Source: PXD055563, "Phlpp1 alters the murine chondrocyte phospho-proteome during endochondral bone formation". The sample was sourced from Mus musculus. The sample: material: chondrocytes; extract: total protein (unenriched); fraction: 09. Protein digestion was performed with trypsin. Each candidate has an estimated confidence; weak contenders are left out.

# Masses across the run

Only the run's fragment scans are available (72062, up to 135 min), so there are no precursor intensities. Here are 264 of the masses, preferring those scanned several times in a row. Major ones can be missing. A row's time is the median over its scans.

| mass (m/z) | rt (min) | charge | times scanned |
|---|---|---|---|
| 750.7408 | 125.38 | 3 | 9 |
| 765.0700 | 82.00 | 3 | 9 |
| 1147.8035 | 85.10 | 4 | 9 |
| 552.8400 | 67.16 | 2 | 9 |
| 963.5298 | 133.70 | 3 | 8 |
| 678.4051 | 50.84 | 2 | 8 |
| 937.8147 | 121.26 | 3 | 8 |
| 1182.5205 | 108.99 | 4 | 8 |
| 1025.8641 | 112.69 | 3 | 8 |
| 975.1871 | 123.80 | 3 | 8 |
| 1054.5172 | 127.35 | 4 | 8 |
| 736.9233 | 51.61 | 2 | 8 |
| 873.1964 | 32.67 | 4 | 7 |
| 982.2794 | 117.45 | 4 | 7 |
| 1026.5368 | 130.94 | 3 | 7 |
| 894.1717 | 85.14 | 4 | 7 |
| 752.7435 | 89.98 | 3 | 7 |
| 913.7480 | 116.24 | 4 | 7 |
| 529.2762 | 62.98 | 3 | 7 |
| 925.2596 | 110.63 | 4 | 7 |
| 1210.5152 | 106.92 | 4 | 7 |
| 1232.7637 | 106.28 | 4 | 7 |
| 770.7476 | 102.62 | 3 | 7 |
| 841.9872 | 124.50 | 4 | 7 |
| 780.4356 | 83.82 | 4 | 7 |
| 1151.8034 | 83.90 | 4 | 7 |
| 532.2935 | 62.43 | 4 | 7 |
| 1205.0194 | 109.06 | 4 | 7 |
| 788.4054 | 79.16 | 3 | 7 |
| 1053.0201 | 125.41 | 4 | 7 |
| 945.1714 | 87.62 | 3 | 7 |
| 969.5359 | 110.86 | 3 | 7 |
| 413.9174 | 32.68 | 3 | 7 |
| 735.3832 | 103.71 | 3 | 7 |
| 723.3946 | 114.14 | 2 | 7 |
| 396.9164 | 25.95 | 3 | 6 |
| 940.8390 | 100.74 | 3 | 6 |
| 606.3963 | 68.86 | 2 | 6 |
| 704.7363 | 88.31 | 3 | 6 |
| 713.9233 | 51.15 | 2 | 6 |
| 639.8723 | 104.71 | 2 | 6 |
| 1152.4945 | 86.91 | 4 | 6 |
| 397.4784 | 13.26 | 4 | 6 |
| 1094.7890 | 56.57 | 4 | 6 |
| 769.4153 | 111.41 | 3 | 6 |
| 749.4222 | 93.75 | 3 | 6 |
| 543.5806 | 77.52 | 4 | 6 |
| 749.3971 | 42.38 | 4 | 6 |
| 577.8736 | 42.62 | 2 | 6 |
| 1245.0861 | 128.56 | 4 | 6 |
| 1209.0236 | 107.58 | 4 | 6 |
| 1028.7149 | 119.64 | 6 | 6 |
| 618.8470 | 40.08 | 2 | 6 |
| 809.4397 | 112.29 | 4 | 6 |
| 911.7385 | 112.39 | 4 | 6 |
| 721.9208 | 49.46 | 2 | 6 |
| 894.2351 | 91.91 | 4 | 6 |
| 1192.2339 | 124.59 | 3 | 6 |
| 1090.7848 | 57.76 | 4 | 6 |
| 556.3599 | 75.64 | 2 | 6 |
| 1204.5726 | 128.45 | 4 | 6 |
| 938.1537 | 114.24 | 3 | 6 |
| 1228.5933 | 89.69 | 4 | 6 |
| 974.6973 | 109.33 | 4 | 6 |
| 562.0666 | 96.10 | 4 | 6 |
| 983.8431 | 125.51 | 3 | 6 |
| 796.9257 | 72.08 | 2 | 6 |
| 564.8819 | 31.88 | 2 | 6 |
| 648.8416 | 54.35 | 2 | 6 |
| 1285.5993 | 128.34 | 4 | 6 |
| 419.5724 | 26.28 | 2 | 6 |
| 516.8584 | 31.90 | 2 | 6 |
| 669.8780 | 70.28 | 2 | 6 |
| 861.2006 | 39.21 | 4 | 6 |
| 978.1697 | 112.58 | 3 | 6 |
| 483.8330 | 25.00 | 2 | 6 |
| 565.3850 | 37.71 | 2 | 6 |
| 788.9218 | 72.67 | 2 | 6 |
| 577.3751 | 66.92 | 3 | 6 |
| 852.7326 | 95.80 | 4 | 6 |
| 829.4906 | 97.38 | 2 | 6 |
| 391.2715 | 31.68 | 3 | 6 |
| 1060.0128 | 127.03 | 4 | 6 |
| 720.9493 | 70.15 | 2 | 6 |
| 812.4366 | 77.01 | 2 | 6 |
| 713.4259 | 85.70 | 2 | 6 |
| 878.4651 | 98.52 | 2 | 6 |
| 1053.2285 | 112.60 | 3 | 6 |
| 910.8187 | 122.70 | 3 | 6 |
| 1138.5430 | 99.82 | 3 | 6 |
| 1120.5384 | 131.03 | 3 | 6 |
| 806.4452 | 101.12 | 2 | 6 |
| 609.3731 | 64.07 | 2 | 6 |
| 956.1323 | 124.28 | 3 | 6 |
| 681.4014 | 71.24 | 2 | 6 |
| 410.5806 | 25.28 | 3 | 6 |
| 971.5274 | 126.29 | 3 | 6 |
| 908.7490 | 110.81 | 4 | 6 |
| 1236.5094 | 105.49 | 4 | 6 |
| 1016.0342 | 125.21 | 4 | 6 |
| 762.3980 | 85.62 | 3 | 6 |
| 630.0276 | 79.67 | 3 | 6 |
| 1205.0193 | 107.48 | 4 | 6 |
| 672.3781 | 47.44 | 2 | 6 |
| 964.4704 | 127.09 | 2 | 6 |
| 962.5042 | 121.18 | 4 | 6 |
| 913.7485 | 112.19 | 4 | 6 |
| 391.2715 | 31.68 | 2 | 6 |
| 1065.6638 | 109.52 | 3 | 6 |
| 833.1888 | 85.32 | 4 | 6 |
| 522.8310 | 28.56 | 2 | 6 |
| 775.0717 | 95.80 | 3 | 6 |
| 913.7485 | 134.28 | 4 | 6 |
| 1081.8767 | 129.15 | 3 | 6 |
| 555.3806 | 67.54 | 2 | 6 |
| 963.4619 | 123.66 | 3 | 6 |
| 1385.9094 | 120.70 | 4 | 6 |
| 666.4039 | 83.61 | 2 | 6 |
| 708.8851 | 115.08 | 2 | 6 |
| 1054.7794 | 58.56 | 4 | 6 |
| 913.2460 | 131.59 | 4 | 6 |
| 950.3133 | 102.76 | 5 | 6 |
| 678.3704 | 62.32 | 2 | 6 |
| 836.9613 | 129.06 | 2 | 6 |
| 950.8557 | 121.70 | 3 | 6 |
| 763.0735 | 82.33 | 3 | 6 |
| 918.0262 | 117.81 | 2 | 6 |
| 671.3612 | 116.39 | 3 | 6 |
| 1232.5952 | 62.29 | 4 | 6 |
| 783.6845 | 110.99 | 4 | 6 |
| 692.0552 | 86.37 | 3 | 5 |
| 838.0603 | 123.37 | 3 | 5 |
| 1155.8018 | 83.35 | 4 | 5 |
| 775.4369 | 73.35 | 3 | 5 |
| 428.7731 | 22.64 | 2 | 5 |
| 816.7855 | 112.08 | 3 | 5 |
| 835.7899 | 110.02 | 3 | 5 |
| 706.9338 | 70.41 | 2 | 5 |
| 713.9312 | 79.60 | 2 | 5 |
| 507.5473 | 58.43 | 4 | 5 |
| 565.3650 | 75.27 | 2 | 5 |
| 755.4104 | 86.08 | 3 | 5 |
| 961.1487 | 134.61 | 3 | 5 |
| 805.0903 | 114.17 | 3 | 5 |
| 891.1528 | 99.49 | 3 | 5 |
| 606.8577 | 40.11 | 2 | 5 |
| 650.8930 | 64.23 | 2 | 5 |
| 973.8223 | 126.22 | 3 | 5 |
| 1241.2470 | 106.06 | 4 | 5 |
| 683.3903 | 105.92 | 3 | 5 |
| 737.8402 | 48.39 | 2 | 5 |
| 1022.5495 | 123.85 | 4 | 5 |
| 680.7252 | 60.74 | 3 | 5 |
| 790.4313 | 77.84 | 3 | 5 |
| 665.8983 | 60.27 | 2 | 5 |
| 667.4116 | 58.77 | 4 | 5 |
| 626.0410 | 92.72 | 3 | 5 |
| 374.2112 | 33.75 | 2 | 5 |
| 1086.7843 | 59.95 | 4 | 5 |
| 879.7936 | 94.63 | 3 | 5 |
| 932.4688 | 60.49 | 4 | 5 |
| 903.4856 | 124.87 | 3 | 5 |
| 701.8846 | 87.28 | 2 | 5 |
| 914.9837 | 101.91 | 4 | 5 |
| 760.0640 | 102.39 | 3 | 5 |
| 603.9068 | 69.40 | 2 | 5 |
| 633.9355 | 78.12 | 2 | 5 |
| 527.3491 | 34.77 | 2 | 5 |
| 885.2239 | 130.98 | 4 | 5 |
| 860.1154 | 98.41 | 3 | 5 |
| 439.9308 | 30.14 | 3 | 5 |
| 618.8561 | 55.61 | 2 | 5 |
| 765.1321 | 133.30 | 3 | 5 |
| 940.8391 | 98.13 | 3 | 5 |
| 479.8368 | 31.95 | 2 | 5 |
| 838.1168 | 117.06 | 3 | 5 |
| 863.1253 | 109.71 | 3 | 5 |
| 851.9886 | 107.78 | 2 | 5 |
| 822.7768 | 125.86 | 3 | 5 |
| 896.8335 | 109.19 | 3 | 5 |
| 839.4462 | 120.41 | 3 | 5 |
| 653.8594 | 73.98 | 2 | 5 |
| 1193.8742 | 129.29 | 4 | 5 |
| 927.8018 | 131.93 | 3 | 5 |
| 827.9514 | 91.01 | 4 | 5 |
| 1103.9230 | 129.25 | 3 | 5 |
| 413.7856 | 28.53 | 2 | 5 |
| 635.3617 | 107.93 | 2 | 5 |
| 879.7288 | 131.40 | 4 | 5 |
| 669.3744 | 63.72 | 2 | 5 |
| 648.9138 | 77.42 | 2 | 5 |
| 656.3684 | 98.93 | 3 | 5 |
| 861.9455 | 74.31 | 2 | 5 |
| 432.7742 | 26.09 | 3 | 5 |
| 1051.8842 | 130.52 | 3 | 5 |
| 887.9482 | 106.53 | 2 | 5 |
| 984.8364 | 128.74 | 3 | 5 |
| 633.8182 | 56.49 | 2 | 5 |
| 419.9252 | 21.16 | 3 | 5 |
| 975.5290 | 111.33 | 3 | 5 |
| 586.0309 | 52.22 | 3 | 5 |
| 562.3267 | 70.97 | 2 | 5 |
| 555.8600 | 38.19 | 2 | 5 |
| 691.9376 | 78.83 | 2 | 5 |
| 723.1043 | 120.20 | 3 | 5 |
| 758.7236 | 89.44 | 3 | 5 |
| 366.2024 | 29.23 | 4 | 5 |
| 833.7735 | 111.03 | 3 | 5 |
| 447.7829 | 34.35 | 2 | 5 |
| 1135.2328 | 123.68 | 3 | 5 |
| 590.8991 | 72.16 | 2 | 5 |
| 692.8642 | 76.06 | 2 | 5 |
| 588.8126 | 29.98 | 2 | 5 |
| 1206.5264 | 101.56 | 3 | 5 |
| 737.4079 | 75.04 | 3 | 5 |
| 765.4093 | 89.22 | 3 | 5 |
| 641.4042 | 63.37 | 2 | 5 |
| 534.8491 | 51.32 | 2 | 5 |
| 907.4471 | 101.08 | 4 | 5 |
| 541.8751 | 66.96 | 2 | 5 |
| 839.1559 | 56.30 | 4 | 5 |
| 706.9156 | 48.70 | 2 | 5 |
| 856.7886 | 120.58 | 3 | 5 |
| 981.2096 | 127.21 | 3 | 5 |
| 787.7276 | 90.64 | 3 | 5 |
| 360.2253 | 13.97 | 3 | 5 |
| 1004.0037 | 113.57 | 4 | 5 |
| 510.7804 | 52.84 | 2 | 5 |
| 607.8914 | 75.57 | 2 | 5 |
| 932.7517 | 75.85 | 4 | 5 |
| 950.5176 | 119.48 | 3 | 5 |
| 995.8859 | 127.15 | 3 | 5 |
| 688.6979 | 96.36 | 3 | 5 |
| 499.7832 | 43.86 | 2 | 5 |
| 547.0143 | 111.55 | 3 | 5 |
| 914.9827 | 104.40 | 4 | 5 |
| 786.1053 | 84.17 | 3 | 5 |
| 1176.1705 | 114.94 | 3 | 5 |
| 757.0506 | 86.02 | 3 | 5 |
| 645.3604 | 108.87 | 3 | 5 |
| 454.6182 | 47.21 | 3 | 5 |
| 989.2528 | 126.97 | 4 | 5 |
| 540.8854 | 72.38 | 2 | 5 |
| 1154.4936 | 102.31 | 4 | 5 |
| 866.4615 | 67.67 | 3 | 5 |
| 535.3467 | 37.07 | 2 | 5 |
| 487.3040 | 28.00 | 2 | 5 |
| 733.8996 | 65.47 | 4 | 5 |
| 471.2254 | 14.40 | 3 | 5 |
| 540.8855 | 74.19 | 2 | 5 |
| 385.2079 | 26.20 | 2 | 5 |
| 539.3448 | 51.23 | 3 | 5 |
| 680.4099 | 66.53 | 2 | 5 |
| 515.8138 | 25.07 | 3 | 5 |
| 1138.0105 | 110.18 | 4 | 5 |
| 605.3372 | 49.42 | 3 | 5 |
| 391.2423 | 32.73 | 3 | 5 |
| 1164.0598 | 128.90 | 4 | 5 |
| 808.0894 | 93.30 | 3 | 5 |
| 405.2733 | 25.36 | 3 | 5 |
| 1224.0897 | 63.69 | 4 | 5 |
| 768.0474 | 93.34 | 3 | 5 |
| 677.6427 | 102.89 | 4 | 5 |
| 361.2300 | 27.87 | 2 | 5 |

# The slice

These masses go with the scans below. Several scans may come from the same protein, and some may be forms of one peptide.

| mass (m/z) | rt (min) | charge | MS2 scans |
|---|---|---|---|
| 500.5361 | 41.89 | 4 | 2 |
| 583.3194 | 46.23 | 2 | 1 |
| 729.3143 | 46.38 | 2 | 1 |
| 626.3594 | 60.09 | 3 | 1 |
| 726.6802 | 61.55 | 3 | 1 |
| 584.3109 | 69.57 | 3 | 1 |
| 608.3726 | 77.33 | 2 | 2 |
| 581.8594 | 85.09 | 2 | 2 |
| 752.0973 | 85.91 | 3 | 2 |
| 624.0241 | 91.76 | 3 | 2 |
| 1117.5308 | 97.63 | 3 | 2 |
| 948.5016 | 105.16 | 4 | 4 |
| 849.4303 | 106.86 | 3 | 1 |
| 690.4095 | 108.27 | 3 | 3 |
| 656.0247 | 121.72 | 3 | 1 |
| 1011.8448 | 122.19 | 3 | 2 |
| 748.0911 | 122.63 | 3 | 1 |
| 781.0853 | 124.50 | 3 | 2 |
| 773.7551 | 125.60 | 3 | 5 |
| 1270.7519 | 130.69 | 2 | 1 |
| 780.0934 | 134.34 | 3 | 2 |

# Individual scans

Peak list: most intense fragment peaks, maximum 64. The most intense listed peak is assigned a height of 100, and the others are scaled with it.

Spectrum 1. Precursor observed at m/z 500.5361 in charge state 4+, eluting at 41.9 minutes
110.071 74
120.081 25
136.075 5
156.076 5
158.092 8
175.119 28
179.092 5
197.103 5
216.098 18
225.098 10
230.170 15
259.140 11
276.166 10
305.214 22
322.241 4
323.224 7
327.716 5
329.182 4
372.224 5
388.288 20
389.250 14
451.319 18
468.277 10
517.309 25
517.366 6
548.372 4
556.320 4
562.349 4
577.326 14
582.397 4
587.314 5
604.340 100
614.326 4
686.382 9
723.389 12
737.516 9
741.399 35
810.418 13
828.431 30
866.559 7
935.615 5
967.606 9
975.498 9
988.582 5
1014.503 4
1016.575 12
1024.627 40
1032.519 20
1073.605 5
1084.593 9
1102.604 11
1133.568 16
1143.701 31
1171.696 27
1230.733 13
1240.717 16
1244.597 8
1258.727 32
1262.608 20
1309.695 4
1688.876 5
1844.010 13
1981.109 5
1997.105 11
Putative peptide: (tmtpro)-K(tmtpro)ETGFSHSQITR - firm, 99%
From: Calcineurin B homologous protein 1 (Chp1, P61022)
Peak annotations: y5 604.340, imm. H 110.071, b4 1024.627, y6 741.399, b6 1258.727, a5 1143.701, y7 828.431, y1 175.119, b5 1171.696, y4 517.309, imm. F 120.081, whole tag 305.214, y9 1032.519, y11 1262.608, int(SQ) 216.098, y10 1133.568, b6-H2O 1240.717, y3 389.250, a6 1230.733, y7-H2O 810.418, y6-H2O 723.389, y2-NH3 259.140, y2 276.166, int(SH) 225.098, b3 967.606, y8 975.498, b1 737.516, y11-H2O 1244.597, y1-NH3 158.092, b2 866.559, y5-NH3 587.314, y3-NH3 372.224, int(SH-CO) 197.103, y9-H2O 1014.503, int(SQI) 329.182

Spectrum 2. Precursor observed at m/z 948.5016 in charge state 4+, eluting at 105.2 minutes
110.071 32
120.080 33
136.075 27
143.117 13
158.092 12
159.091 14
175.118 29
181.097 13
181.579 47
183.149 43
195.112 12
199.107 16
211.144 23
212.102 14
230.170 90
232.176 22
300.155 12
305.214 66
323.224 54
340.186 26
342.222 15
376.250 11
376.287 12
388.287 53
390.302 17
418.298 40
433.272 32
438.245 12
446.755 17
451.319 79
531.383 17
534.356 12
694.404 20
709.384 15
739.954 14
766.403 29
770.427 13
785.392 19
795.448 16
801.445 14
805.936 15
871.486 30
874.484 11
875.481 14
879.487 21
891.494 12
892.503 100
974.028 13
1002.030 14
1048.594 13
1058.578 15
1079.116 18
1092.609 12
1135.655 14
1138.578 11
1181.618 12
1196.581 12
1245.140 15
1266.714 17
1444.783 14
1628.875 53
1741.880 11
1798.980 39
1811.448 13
Putative peptide: (tmtpro)-QFEGLSDDK(tmtpro)LGFGLEDEPLEAPTK(tmtpro)EN - firm, 99%
From: Erlin-2 (Erlin2, Q8BFZ9)
Peak annotations: y5 892.503, whole tag 305.214, b9 1628.875, b11 1798.980, imm. F 120.080, b1 433.272, b10²⁺ 871.486, b4 766.403, int(EPL) 340.186, b5 879.487, y3 694.404, y5²⁺ 446.755, y4 795.448, b3 709.384, b17²⁺ 1245.140, b9-H2O²⁺ 805.936, b14²⁺ 1058.578, b13²⁺ 1002.030, y5-NH3 875.481, y5-NH3²⁺ 438.245, int(EGL) 300.155, b8 1196.581

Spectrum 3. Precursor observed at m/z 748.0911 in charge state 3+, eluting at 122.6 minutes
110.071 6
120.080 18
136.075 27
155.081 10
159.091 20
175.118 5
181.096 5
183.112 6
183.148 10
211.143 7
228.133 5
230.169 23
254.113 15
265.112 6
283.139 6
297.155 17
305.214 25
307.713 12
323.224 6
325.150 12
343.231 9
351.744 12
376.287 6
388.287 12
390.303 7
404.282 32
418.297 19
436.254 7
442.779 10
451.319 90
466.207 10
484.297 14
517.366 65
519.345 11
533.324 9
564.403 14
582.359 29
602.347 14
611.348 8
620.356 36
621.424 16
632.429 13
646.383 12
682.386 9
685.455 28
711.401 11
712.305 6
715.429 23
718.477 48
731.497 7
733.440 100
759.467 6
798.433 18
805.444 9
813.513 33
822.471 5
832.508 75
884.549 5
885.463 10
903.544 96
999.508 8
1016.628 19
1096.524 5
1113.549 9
Putative peptide: (tmtpro)-VESLVALLNNSSEMK(tmtpro) - firm, 99%
From: Mediator of RNA polymerase II transcription subunit 24 (Med24, Q99K74)
Peak annotations: b4 733.440, b6 903.544, y1 451.319, b5 832.508, b3 620.356, b1 404.282, y2 582.359, whole tag 305.214, b4-H2O 715.429, b7 1016.628, y4 798.433, b3-H2O 602.347, y3 711.401, y5 885.463, b2 533.324, y7 1113.549, y6 999.508, a1 376.287, y7-NH3 1096.524, int(LN) 228.133

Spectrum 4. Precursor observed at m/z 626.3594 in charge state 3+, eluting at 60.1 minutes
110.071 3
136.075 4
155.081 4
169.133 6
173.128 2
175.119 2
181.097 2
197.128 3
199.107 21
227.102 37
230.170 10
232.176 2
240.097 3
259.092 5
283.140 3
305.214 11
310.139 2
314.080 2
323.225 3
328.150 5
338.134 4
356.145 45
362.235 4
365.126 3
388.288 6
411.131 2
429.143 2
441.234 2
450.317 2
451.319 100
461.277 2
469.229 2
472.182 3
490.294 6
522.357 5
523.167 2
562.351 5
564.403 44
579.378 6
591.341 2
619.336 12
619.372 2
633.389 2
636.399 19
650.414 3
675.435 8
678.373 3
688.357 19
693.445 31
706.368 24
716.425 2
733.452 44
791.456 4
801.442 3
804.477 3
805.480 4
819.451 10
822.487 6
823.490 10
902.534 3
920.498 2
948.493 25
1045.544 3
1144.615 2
Putative peptide: (tmtpro)-GQESIEPVPGQK(tmtpro) - firm, 99%
From: Translation initiation factor eIF2B subunit gamma (Eif2b3, B1AUN2)
Peak annotations: y1 451.319, y4 733.452, int(EP) 227.102, b6 948.493, b4 706.368, int(EP-CO) 199.107, y3 636.399, b4-H2O 688.357, b3 619.336, whole tag 305.214, b5 819.451, int(PV-CO) 169.133, b2 490.294, y2 579.378, y2-NH3 562.351, b1 362.235, a5 791.456, int(PG) 155.081, a4 678.373, b5-H2O 801.442, b7 1045.544, int(PV) 197.128, int(PGQ) 283.140, a3 591.341, y4-NH3 716.425, b8 1144.615, y3-NH3 619.372, a6 920.498

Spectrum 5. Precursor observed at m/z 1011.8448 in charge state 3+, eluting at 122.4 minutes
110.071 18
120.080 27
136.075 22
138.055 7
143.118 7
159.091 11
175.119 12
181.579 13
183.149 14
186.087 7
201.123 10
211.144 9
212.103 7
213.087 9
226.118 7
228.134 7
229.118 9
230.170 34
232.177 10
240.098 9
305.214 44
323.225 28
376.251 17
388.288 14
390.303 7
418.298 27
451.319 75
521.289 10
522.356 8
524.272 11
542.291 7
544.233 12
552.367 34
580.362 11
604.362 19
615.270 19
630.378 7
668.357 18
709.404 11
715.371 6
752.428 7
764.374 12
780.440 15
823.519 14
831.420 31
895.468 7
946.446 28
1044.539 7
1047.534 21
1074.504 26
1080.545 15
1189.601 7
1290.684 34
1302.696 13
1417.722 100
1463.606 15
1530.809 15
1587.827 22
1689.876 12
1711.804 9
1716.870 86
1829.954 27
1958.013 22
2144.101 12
Putative peptide: (tmtpro)-TDFYDQC(cam)NDVGLMAYLGTITK(tmtpro) - good, 90%
From: COP9 signalosome complex subunit 6 (Cops6, O88545)
Peak annotations: y1 451.319, whole tag 305.214, y2 552.367, b4 831.420, b5 946.446, imm. F 120.080, b6 1074.504, imm. Y 136.075, b3 668.357, b9 1463.606, y5 823.519, b2 521.289, y16²⁺ 1044.539

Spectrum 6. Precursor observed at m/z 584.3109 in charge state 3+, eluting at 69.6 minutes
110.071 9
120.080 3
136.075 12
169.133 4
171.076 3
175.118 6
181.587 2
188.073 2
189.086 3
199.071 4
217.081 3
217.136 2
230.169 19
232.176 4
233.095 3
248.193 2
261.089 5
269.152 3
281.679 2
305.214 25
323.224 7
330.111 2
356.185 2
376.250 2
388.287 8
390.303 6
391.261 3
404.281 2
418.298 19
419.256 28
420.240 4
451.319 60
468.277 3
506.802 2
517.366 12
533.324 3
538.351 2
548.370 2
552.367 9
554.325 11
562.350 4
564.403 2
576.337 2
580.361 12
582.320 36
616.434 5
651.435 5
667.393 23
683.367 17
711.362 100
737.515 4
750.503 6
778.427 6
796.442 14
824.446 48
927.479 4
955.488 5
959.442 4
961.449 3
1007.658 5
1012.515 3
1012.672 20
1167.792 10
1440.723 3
Putative peptide: (tmtpro)-NYELMESEK(tmtpro) - firm, 99%
From: Erlin-2 (Erlin2, Q8BFZ9)
Peak annotations: b3 711.362, y1 451.319, b4 824.446, b2 582.320, b1 419.256, whole tag 305.214, y3 667.393, a3 683.367, y4 796.442, y2 580.361, imm. Y 136.075, a2 554.325, y4-H2O 778.427, int(ME) 261.089, b5 955.488, y5 927.479, y2-H2O 562.350, int(ES-H2O) 199.071, int(ES-CO) 189.086, int(ES) 217.081, a1 391.261, int(ME-CO) 233.095, y2-H2O²⁺ 281.679

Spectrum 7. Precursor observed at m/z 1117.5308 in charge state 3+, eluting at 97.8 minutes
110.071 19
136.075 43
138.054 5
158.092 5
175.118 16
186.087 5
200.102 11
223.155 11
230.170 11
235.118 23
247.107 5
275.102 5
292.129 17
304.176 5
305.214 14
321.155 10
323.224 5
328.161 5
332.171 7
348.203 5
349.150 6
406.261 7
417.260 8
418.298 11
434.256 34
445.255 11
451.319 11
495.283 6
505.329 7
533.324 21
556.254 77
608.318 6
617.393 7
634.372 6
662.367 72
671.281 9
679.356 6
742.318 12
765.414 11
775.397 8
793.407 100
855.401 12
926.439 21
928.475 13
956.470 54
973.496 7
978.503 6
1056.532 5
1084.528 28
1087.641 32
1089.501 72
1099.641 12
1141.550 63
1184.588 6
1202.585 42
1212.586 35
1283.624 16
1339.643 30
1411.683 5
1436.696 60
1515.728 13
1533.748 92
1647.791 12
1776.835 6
Putative peptide: (tmtpro)-EVEMYQGAAQYENPPHIYALADSMYR - firm, 99%
From: Unconventional myosin-Ie (Myo1e, E9Q634)
Peak annotations: b4 793.407, y13 1533.748, y4 556.254, y9 1089.501, b3 662.367, b7 1141.550, y12 1436.696, b5 956.470, imm. Y 136.075, y10 1202.585, b8 1212.586, b1 434.256, y11 1339.643, b6 1084.528, int(PH) 235.118, y8 926.439, b2 533.324, imm. H 110.071, int(YQ) 292.129, b9 1283.624, y1 175.118, whole tag 305.214, y13-H2O 1515.728, a5 928.475, y14 1647.791, y7 855.401, y6 742.318, int(AQ) 200.102, a4 765.414, int(PPHI) 445.255, y2-NH3 321.155, y5 671.281, b4-H2O 775.397, int(PPH) 332.171, a1 406.261, a2 505.329, int(PPHIYA) 679.356, int(PPHIY) 608.318, y15 1776.835, a8 1184.588, a3 634.372, int(YQG) 349.150, b10 1411.683, int(QG) 186.087, y1-NH3 158.092, a6 1056.532, int(PHI) 348.203, int(QGAA) 328.161

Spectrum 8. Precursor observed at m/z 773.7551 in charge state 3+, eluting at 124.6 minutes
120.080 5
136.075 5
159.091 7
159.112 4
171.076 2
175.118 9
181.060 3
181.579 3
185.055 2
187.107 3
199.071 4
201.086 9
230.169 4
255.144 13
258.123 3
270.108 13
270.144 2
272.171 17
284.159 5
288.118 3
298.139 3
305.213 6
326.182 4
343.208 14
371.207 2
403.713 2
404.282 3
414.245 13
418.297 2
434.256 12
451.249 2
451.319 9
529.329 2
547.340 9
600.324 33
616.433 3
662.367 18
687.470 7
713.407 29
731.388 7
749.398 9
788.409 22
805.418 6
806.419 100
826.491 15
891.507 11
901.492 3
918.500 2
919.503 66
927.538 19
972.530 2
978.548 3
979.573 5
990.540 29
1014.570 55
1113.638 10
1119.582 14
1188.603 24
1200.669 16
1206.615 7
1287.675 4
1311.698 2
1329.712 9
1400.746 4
Putative peptide: (tmtpro)-ELDSGLAESVSTLIWAAPR - firm, 99%
From: IST1 homolog (Ist1, Q9CX00)
Peak annotations: b5 806.419, b6 919.503, y9 1014.570, y5 600.324, y6 713.407, b7 990.540, b9-H2O 1188.603, b5-H2O 788.409, y8 927.538, b3 662.367, y2 272.171, y11 1200.669, y7 826.491, b8 1119.582, y3 343.208, y2-NH3 255.144, y4 414.245, int(AES-H2O) 270.108, b1 434.256, a6 891.507, y10 1113.638, b4 749.398, y1 175.118, int(AE) 201.086, b2 547.340, y12 1329.712, b9 1206.615, b4-H2O 731.388, imm. W 159.091, whole tag 305.213, y13 1400.746, y3-NH3 326.182, int(SV-CO) 159.112, b10-H2O 1287.675, int(WA) 258.123, b6-H2O 901.492, int(AES) 288.118, int(SV) 187.107, y12-H2O 1311.698, int(IWA) 371.207, b2-H2O 529.329, b7-H2O 972.530

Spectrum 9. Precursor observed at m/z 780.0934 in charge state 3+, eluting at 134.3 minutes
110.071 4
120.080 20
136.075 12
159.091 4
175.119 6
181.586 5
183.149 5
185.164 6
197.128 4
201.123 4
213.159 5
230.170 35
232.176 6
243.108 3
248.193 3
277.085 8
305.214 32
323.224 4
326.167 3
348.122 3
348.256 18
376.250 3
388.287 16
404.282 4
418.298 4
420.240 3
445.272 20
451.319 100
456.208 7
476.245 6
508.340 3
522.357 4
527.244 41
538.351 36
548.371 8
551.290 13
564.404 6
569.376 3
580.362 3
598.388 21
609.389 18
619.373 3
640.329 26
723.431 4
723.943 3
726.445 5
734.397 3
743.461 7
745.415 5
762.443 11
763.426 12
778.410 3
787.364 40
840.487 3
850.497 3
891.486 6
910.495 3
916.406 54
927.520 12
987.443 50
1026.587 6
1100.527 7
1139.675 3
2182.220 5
Putative peptide: (tmtpro)-C(triox)ALM(ox)EALVLVSNQFK(tmtpro) - good, 90%
From: Exportin-5 (Xpo5, Q924C1)
Peak annotations: y1 451.319, b5 916.406, b6 987.443, b2 527.244, b4 787.364, whole tag 305.214, b3 640.329, y2 598.388, imm. F 120.080, y5 927.520, int(M(ox)E) 277.085, b7 1100.527, b1 456.208, y6 1026.587, int(LV-CO) 185.164, int(LV) 213.159, y3 726.445, y4 840.487, int(NQ) 243.108, y5-NH3 910.495, int(M(ox)EA) 348.122, y7 1139.675

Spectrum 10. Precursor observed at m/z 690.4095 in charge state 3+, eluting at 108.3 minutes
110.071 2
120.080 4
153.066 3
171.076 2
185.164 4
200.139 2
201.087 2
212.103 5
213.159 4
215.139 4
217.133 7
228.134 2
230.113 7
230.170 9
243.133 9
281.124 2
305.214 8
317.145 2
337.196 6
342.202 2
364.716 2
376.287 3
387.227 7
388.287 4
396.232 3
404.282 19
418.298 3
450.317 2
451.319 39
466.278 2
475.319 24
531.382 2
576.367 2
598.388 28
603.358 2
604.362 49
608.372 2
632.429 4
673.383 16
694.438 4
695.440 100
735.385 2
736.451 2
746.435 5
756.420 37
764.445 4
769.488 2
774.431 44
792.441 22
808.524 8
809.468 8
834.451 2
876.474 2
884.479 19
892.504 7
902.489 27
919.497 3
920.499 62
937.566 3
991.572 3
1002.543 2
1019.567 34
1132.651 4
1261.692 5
Putative peptide: (tmtpro)-VAESTQVLELPFK(tmtpro) - firm, 99%
From: Antithrombin-III (SERPINC1, P41361, Bos taurus), a common contaminant
Peak annotations: y3 695.440, b6 920.499, b3 604.362, b5-H2O 774.431, y1 451.319, b7 1019.567, y2 598.388, b6-H2O 902.489, b2 475.319, b5 792.441, b1 404.282, b4-H2O 673.383, int(LE) 243.133, whole tag 305.214, y4 808.524, int(TQ) 230.113, a6 892.504, b9 1261.692, int(TQ-H2O) 212.103, b8 1132.651, imm. F 120.080, int(VL) 213.159, int(VL-CO) 185.164, a5 764.445, int(LE-CO) 215.139, a1 376.287, y5 937.566, a7 991.572, a3 576.367, int(STQ) 317.145, int(VLE) 342.202, int(QV-CO) 200.139, int(QV) 228.134, int(AE) 201.087, b7-NH3 1002.543

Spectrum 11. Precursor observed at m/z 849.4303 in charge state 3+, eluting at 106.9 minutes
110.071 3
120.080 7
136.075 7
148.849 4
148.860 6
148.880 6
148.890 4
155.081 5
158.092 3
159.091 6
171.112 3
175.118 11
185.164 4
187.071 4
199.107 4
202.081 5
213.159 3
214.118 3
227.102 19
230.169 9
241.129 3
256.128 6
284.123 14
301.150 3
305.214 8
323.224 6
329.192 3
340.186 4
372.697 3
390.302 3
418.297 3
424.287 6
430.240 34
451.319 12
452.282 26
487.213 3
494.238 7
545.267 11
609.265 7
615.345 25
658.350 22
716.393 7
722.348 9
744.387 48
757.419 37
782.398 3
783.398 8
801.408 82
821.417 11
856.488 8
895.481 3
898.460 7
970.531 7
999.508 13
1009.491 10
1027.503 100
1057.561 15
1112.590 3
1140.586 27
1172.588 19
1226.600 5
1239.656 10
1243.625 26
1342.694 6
Putative peptide: (tmtpro)-FYEGPELVADSNVVLDTAM(ox)R - firm, 99%
From: Cartilage oligomeric matrix protein (Comp, Q9R0G6)
Peak annotations: b6 1027.503, b4 801.408, b3 744.387, y7-CH4SO 757.419, y4-CH4SO 430.240, b7 1140.586, y12-CH4SO 1243.625, b1 452.282, b2 615.345, y6-CH4SO 658.350, int(PE) 227.102, y11-CH4SO 1172.588, y10-CH4SO 1057.561, int(EGP) 284.123, a6 999.508, y7 821.417, y1 175.118, y5-CH4SO 545.267, b6-H2O 1009.491, b8 1239.656, y6 722.348, whole tag 305.214, b4-H2O 783.398, y8-CH4SO 856.488, imm. Y 136.075, a3 716.393, y5 609.265, y9-CH4SO 970.531, y4 494.238, imm. F 120.080, b5 898.460, a1 424.287, y13-CH4SO 1342.694, int(GP) 155.081, int(SN) 202.081, int(EG) 187.071, int(LV-CO) 185.164, int(PEL) 340.186, int(PE-CO) 199.107, int(VA) 171.112, a7 1112.590, y3-CH4SO 329.192, int(SNV) 301.150, y1-NH3 158.092, int(NV) 214.118, int(LV) 213.159

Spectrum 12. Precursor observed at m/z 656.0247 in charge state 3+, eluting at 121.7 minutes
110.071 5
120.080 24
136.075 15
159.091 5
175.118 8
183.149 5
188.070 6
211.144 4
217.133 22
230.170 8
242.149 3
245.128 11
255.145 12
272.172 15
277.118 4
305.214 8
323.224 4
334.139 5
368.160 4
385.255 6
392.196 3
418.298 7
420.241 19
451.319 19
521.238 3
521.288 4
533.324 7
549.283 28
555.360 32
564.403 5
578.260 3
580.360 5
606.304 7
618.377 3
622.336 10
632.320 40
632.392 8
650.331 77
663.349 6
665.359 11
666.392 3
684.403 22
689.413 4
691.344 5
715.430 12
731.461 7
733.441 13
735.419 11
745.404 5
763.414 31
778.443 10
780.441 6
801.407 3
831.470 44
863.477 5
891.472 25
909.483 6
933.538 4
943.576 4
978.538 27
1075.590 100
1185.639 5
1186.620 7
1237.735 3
Putative peptide: (tmtpro)-DETLQPFFEGLLPR - firm, 99%
From: Pre-mRNA-splicing factor CWC22 homolog (Cwc22, Q8C5N3)
Peak annotations: y9 1075.590, b3 650.331, y7 831.470, b3-H2O 632.320, y5 555.360, b4 763.414, b2 549.283, y8 978.538, b5 891.472, imm. F 120.080, y6 684.403, int(PF-CO) 217.133, b1 420.241, y2 272.172, y2-NH3 255.145, int(PF) 245.128, a4 735.419, a3 622.336, whole tag 305.214, y1 175.118, y10-NH3 1186.620, y3 385.255, a5 863.477, int(LP-CO) 183.149, y10-H2O 1185.639, b4-H2O 745.404, int(PFFEGL) 691.344, int(FEG) 334.139, int(LP) 211.144, int(FE) 277.118, a2 521.288, int(PFFEG) 578.260, int(PFFE) 521.238, int(PFF) 392.196, y6-H2O 666.392, int(LQ) 242.149

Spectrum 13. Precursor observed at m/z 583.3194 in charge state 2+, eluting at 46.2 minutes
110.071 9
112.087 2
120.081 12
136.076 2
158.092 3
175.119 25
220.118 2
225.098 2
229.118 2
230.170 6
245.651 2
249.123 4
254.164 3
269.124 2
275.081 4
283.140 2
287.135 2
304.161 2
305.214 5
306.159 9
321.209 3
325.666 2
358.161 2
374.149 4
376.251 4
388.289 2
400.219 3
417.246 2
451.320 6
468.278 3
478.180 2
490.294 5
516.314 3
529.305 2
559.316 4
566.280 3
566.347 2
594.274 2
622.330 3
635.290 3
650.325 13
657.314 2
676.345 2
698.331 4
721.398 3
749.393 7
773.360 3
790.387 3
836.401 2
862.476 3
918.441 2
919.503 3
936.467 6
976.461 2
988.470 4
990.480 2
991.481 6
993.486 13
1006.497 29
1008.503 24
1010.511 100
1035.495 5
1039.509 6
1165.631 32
Putative peptide: (tmtpro)-ANC(cam)VLER - firm, 99%
From: Cartilage oligomeric matrix protein (Comp, Q9R0G6)
Peak annotations: prec 1165.631, y1 175.119, b3 650.325, b4 749.393, whole tag 305.214, b2 490.294, b1 376.251, a3 622.330, a4 721.398, y6 790.387, y1-NH3 158.092, b5 862.476, y4 516.314, y6-NH3 773.360, y3-NH3 400.219, y3 417.246, y2-NH3 287.135, y5 676.345, y2 304.161, imm. R-NH3 112.087

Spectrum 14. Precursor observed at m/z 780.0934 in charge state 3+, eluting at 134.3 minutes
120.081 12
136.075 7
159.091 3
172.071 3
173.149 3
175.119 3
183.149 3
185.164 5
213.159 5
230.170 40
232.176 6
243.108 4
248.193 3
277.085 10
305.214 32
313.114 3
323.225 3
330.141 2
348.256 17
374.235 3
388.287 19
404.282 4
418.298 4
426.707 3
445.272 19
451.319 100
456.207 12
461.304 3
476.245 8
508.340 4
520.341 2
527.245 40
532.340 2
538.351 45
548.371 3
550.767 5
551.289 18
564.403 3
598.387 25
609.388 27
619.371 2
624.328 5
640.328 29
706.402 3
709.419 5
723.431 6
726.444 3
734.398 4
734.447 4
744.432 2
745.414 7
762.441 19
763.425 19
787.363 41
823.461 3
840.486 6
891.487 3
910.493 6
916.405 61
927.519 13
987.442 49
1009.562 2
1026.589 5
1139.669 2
Same precursor as scan 9 and at about the same time. Shared peaks include scan 9's b6, y1, y2, y3, y4, y5, y6 and y7.
Putative peptide: (tmtpro)-C(triox)ALM(ox)EALVLVSNQFK(tmtpro) - good, 90%
From: Exportin-5 (Xpo5, Q924C1)
Peak annotations: y1 451.319, b5 916.405, b6 987.442, b4 787.363, b2 527.245, whole tag 305.214, b3 640.328, y2 598.387, y5 927.519, imm. F 120.081, b1 456.207, int(M(ox)E) 277.085, y4 840.486, y5-NH3 910.493, int(LV-CO) 185.164, y6 1026.589, int(LV) 213.159, y3-NH3 709.419, int(NQ) 243.108, y3 726.444, y4-NH3 823.461, y6-NH3 1009.562, int(SNQ) 330.141, y7 1139.669

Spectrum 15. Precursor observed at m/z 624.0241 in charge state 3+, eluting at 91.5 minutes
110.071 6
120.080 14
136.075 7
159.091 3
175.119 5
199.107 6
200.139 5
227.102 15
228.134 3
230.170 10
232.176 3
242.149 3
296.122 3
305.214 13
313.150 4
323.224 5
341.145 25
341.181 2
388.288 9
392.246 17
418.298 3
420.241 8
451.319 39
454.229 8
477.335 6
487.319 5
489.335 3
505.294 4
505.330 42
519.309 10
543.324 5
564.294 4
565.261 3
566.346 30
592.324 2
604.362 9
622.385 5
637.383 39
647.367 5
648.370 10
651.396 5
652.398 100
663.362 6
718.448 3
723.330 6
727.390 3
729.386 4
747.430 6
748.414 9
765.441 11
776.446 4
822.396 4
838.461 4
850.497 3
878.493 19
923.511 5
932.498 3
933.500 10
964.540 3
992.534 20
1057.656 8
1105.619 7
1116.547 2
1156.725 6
Putative peptide: (tmtpro)-SLFPENLQADK(tmtpro) - firm, 99%
From: Unconventional myosin-Ie (Myo1e, E9Q634)
Peak annotations: b3 652.398, b2 505.330, y3 637.383, y1 451.319, y2 566.346, int(PEN) 341.145, b6 992.534, b5 878.493, b1 392.246, int(PE) 227.102, imm. F 120.080, whole tag 305.214, y4 765.441, y4-NH3 748.414, int(PENL) 454.229, b7 1105.619, y4-H2O 747.430, int(PE-CO) 199.107, a2 477.335, b2-H2O 487.319, int(NL-CO) 200.139, int(NL) 228.134, a5 850.497, a6 964.540, int(LQ) 242.149

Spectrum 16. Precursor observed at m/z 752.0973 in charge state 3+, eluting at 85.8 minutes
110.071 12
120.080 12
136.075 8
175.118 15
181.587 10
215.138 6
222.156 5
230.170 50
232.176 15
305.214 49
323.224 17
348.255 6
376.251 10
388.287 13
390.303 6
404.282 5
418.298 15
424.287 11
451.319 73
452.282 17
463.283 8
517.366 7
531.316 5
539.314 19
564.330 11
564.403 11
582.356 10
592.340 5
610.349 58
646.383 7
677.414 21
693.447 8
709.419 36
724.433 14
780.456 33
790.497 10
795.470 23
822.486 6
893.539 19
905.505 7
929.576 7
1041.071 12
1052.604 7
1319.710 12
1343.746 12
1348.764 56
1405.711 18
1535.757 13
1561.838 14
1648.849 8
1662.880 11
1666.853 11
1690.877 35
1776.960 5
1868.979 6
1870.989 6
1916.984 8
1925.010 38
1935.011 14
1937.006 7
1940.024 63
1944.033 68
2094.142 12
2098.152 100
Putative peptide: (tmtpro)-ASTLLRDEELEEIK(tmtpro) - firm, 99%
From: Calcineurin B homologous protein 1 (Chp1, P61022)
Peak annotations: y1 451.319, whole tag 305.214, b12 1690.877, b4 677.414, b11 1561.838, b9 1319.710, y2 564.403, a12 1662.880, b3 564.330, b1 376.251, b5 790.497, y3 693.447, b2 463.283, b6-NH3 929.576, a1 348.255, y4 822.486, b7²⁺ 531.316
Further peaks fit a co-eluting peptide: (tmtpro)-FSAVALC(cam)K(tmtpro) [z=2] - b2 539.314, b3 610.349, b4 709.419, y3 724.433, b5 780.456, y4 795.470, b6 893.539, y7 1052.604

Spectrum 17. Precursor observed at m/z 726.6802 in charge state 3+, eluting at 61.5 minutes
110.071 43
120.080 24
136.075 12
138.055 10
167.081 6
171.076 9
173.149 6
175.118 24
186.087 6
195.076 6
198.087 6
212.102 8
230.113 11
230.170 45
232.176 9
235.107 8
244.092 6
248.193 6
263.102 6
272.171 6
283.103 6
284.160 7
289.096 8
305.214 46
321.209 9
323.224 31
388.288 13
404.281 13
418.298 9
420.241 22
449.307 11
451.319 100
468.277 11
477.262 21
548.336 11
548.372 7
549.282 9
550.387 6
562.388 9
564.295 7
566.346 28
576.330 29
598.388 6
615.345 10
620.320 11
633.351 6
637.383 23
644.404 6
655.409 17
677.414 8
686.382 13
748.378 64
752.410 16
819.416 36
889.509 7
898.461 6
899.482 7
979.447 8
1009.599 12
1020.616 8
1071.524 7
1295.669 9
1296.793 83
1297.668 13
Putative peptide: (tmtpro)-DGVGDAC(cam)QGDFDADK(tmtpro) - firm, 99%
From: Cartilage oligomeric matrix protein (Comp, Q9R0G6)
Peak annotations: y1 451.319, b5 748.378, whole tag 305.214, b6 819.416, b3 576.330, y2 566.346, imm. F 120.080, y3 637.383, b1 420.241, b2 477.262, y4 752.410, a3 548.336, b4-H2O 615.345, b7 979.447, y5 899.482, y7 1071.524, b4 633.351, int(GDA) 244.092

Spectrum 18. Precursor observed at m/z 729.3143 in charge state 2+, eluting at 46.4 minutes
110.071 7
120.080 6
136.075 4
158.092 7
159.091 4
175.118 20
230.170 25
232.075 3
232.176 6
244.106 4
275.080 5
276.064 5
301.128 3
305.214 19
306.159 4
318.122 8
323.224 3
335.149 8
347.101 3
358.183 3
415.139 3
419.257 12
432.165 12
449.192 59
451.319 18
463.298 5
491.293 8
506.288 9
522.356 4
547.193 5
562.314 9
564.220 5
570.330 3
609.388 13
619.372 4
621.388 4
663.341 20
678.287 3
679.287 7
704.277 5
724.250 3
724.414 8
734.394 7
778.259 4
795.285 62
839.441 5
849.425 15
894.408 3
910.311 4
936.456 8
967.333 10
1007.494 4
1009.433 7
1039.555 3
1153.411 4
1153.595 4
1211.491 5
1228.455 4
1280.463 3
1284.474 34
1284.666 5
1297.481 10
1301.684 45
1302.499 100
Putative peptide: (tmtpro)-WGDAC(cam)DNC(cam)R - firm, 99%
From: Cartilage oligomeric matrix protein (Comp, Q9R0G6)
Peak annotations: y6 795.285, y3 449.192, b3 663.341, y1 175.118, whole tag 305.214, y3-NH3 432.165, y8 967.333, y2-NH3 318.122, b1 491.293, y2 335.149, y1-NH3 158.092, b6 1009.433, a1 463.298, y4-NH3 547.193, y4 564.220, imm. W 159.091, y6-NH3 778.259, y7 910.311, b5 894.408, y5 724.250, int(DAC(cam)) 347.101
Further peaks fit a co-eluting peptide: (tmtpro)-NSLDDSAK(tmtpro) [z=2] - y1 451.319, b2 506.288, y2 522.356, y3 609.388, b3 619.372, y4 724.414, b4 734.394, y5 839.441, b5 849.425, b6 936.456, b7 1007.494, y7 1039.555

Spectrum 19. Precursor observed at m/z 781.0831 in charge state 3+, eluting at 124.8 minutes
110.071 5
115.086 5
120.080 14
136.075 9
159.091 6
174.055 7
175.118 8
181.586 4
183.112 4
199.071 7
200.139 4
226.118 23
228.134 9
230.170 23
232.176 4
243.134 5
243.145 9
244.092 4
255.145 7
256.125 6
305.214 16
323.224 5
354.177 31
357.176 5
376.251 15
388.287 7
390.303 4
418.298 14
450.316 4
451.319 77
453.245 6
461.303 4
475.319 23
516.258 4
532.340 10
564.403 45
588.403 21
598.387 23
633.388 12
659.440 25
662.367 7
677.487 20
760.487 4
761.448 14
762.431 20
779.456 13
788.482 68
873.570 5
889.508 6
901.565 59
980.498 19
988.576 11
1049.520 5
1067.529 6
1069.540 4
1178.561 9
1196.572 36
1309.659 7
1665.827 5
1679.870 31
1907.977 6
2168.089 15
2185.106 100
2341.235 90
Putative peptide: no peptide assigned

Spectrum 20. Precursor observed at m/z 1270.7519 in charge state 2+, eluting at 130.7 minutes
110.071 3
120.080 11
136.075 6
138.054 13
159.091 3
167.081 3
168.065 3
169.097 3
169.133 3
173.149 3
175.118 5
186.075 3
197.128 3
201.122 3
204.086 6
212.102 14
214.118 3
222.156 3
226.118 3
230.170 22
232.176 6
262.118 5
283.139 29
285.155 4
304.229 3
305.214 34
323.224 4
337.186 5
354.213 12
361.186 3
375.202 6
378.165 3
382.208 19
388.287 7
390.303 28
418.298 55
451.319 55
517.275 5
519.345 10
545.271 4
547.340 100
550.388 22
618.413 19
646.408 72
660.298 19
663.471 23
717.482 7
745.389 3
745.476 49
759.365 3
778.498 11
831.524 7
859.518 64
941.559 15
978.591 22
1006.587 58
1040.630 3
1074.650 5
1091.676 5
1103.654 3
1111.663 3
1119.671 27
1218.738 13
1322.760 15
Putative peptide: (tmtpro)-IEVVNFLVPNAVYDIVK(tmtpro) - firm, 99%
From: Erlin-2 (Erlin2, Q8BFZ9)
Peak annotations: b2 547.340, b3 646.408, b5 859.518, b6 1006.587, b1 418.298, y1 451.319, b4 745.476, whole tag 305.214, int(PNA) 283.139, a1 390.303, b7 1119.671, y3 663.471, a6 978.591, y2 550.388, a3 618.413, int(PNAVYD) 660.298, int(VPNA) 382.208, y9 1322.760, y5 941.559, int(PN) 212.102, b8 1218.738, y4 778.498, imm. F 120.080, a2 519.345, a5 831.524, a4 717.482, int(NFL) 375.202, imm. Y 136.075, a7 1091.676, int(NF) 262.118, int(NAV) 285.155, int(PNAVY) 545.271, int(VP-CO) 169.133, y6 1040.630, int(VYD) 378.165, int(VNF) 361.186, int(VP) 197.128, int(VN) 214.118, y7 1111.663

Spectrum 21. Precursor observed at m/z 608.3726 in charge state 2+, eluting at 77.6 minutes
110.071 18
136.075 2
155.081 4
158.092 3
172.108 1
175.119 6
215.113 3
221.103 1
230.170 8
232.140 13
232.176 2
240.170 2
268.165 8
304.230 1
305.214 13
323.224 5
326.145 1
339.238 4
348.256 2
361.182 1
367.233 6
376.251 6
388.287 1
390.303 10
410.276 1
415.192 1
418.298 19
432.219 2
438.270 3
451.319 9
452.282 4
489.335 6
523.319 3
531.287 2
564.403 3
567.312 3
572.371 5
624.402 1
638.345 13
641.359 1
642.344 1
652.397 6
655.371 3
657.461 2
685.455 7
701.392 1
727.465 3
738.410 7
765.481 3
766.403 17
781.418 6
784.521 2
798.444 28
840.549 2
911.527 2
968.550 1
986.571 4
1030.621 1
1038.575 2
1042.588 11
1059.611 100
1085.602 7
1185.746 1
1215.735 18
Putative peptide: (tmtpro)-LPGIVAEGR - firm, 99%
From: Antithrombin-III (SERPINC1, P41361, Bos taurus), a common contaminant
Peak annotations: y8 798.444, b1 418.298, prec 1215.735, y2 232.140, whole tag 305.214, a1 390.303, int(PGI) 268.165, b4 685.455, y8-NH3 781.418, int(PGIV) 367.233, y1 175.119, b3 572.371, int(PGIVA) 438.270, y1-NH3 158.092, int(PGIVAE) 567.312, y2-NH3 215.113, y4 432.219, y5 531.287, a4 657.461, b5 784.521, y7 701.392, y3 361.182, y4-NH3 415.192

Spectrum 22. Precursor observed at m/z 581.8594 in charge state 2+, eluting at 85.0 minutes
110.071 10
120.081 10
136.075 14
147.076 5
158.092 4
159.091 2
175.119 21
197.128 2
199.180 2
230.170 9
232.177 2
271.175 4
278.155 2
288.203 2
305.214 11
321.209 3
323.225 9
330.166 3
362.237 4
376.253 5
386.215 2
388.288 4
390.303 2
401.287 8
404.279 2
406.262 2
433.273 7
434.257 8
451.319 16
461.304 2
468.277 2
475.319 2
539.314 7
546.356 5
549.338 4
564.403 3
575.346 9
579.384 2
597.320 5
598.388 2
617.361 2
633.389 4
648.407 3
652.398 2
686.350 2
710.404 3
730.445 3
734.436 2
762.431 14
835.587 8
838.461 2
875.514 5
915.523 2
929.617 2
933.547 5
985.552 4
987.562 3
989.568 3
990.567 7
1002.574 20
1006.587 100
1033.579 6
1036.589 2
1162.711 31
Putative peptide: (tmtpro)-QLSELLR - good, 95%
From: Histone acetyltransferase p300 (Ep300, B2RWS6) (or a close relative)
Peak annotations: prec 1162.711, y1 175.119, b4 762.431, whole tag 305.214, y3 401.287, b1 433.273, b5 875.514, b2 546.356, y2-NH3 271.175, b3 633.389, y1-NH3 158.092, y6 730.445, a4 734.436, y2 288.203, y5 617.361

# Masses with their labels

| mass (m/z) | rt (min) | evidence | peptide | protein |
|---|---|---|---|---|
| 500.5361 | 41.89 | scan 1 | (tmtpro)-K(tmtpro)ETGFSHSQITR | Chp1 |
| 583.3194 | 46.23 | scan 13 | (tmtpro)-ANC(cam)VLER | Comp |
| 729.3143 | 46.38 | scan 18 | (tmtpro)-WGDAC(cam)DNC(cam)R | Comp |
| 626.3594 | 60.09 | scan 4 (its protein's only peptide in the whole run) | (tmtpro)-GQESIEPVPGQK(tmtpro) | Eif2b3 (rests on one peptide) |
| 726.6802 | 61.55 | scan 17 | (tmtpro)-DGVGDAC(cam)QGDFDADK(tmtpro) | Comp |
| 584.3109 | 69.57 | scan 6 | (tmtpro)-NYELMESEK(tmtpro) | Erlin2 |
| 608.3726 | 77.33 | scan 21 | (tmtpro)-LPGIVAEGR | SERPINC1 of Bos taurus, a contaminant |
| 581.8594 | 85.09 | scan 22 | (tmtpro)-QLSELLR | Ep300 (or a close relative) |
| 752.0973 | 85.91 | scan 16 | (tmtpro)-ASTLLRDEELEEIK(tmtpro) | Chp1 |
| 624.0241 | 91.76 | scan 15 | (tmtpro)-SLFPENLQADK(tmtpro) | Myo1e |
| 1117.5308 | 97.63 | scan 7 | (tmtpro)-EVEMYQGAAQYENPPHIYALADSMYR | Myo1e |
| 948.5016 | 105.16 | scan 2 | (tmtpro)-QFEGLSDDK(tmtpro)LGFGLEDEPLEAPTK(tmtpro)EN | Erlin2 |
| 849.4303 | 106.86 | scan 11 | (tmtpro)-FYEGPELVADSNVVLDTAM(ox)R | Comp |
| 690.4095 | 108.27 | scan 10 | (tmtpro)-VAESTQVLELPFK(tmtpro) | SERPINC1 of Bos taurus, a contaminant |
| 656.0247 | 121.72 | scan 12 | (tmtpro)-DETLQPFFEGLLPR | Cwc22 |
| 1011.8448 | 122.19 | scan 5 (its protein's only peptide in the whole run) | (tmtpro)-TDFYDQC(cam)NDVGLMAYLGTITK(tmtpro) | Cops6 (rests on one peptide) |
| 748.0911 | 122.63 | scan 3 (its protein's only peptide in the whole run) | (tmtpro)-VESLVALLNNSSEMK(tmtpro) | Med24 (rests on one peptide) |
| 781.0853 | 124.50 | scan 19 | unlabelled | - |
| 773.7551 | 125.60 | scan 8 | (tmtpro)-ELDSGLAESVSTLIWAAPR | Ist1 |
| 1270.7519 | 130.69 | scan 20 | (tmtpro)-IEVVNFLVPNAVYDIVK(tmtpro) | Erlin2 |
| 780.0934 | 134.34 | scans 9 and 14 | (tmtpro)-C(triox)ALM(ox)EALVLVSNQFK(tmtpro) | Xpo5 |

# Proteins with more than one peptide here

- Scans 1 and 16: 2 peptides of Calcineurin B homologous protein 1 (Chp1, P61022). These scans cover residues 5-30 of its 195 residues.
- Scans 2, 6 and 20: 3 peptides of Erlin-2 (Erlin2, Q8BFZ9). These scans cover residues 89-105, 182-190 and 315-340 of its 340 residues.
- Scans 7 and 15: 2 peptides of Unconventional myosin-Ie (Myo1e, E9Q634). These scans cover residues 72-97 and 544-554 of its 1107 residues.
- Scans 10 and 21: 2 peptides of Antithrombin-III (SERPINC1, P41361, Bos taurus), a common contaminant. These scans cover residues 296-308 and 384-392 of its 465 residues.
- Scans 11, 13, 17 and 18: 4 peptides of Cartilage oligomeric matrix protein (Comp, Q9R0G6). These scans cover residues 239-245, 342-350, 496-510 and 697-716 of its 755 residues.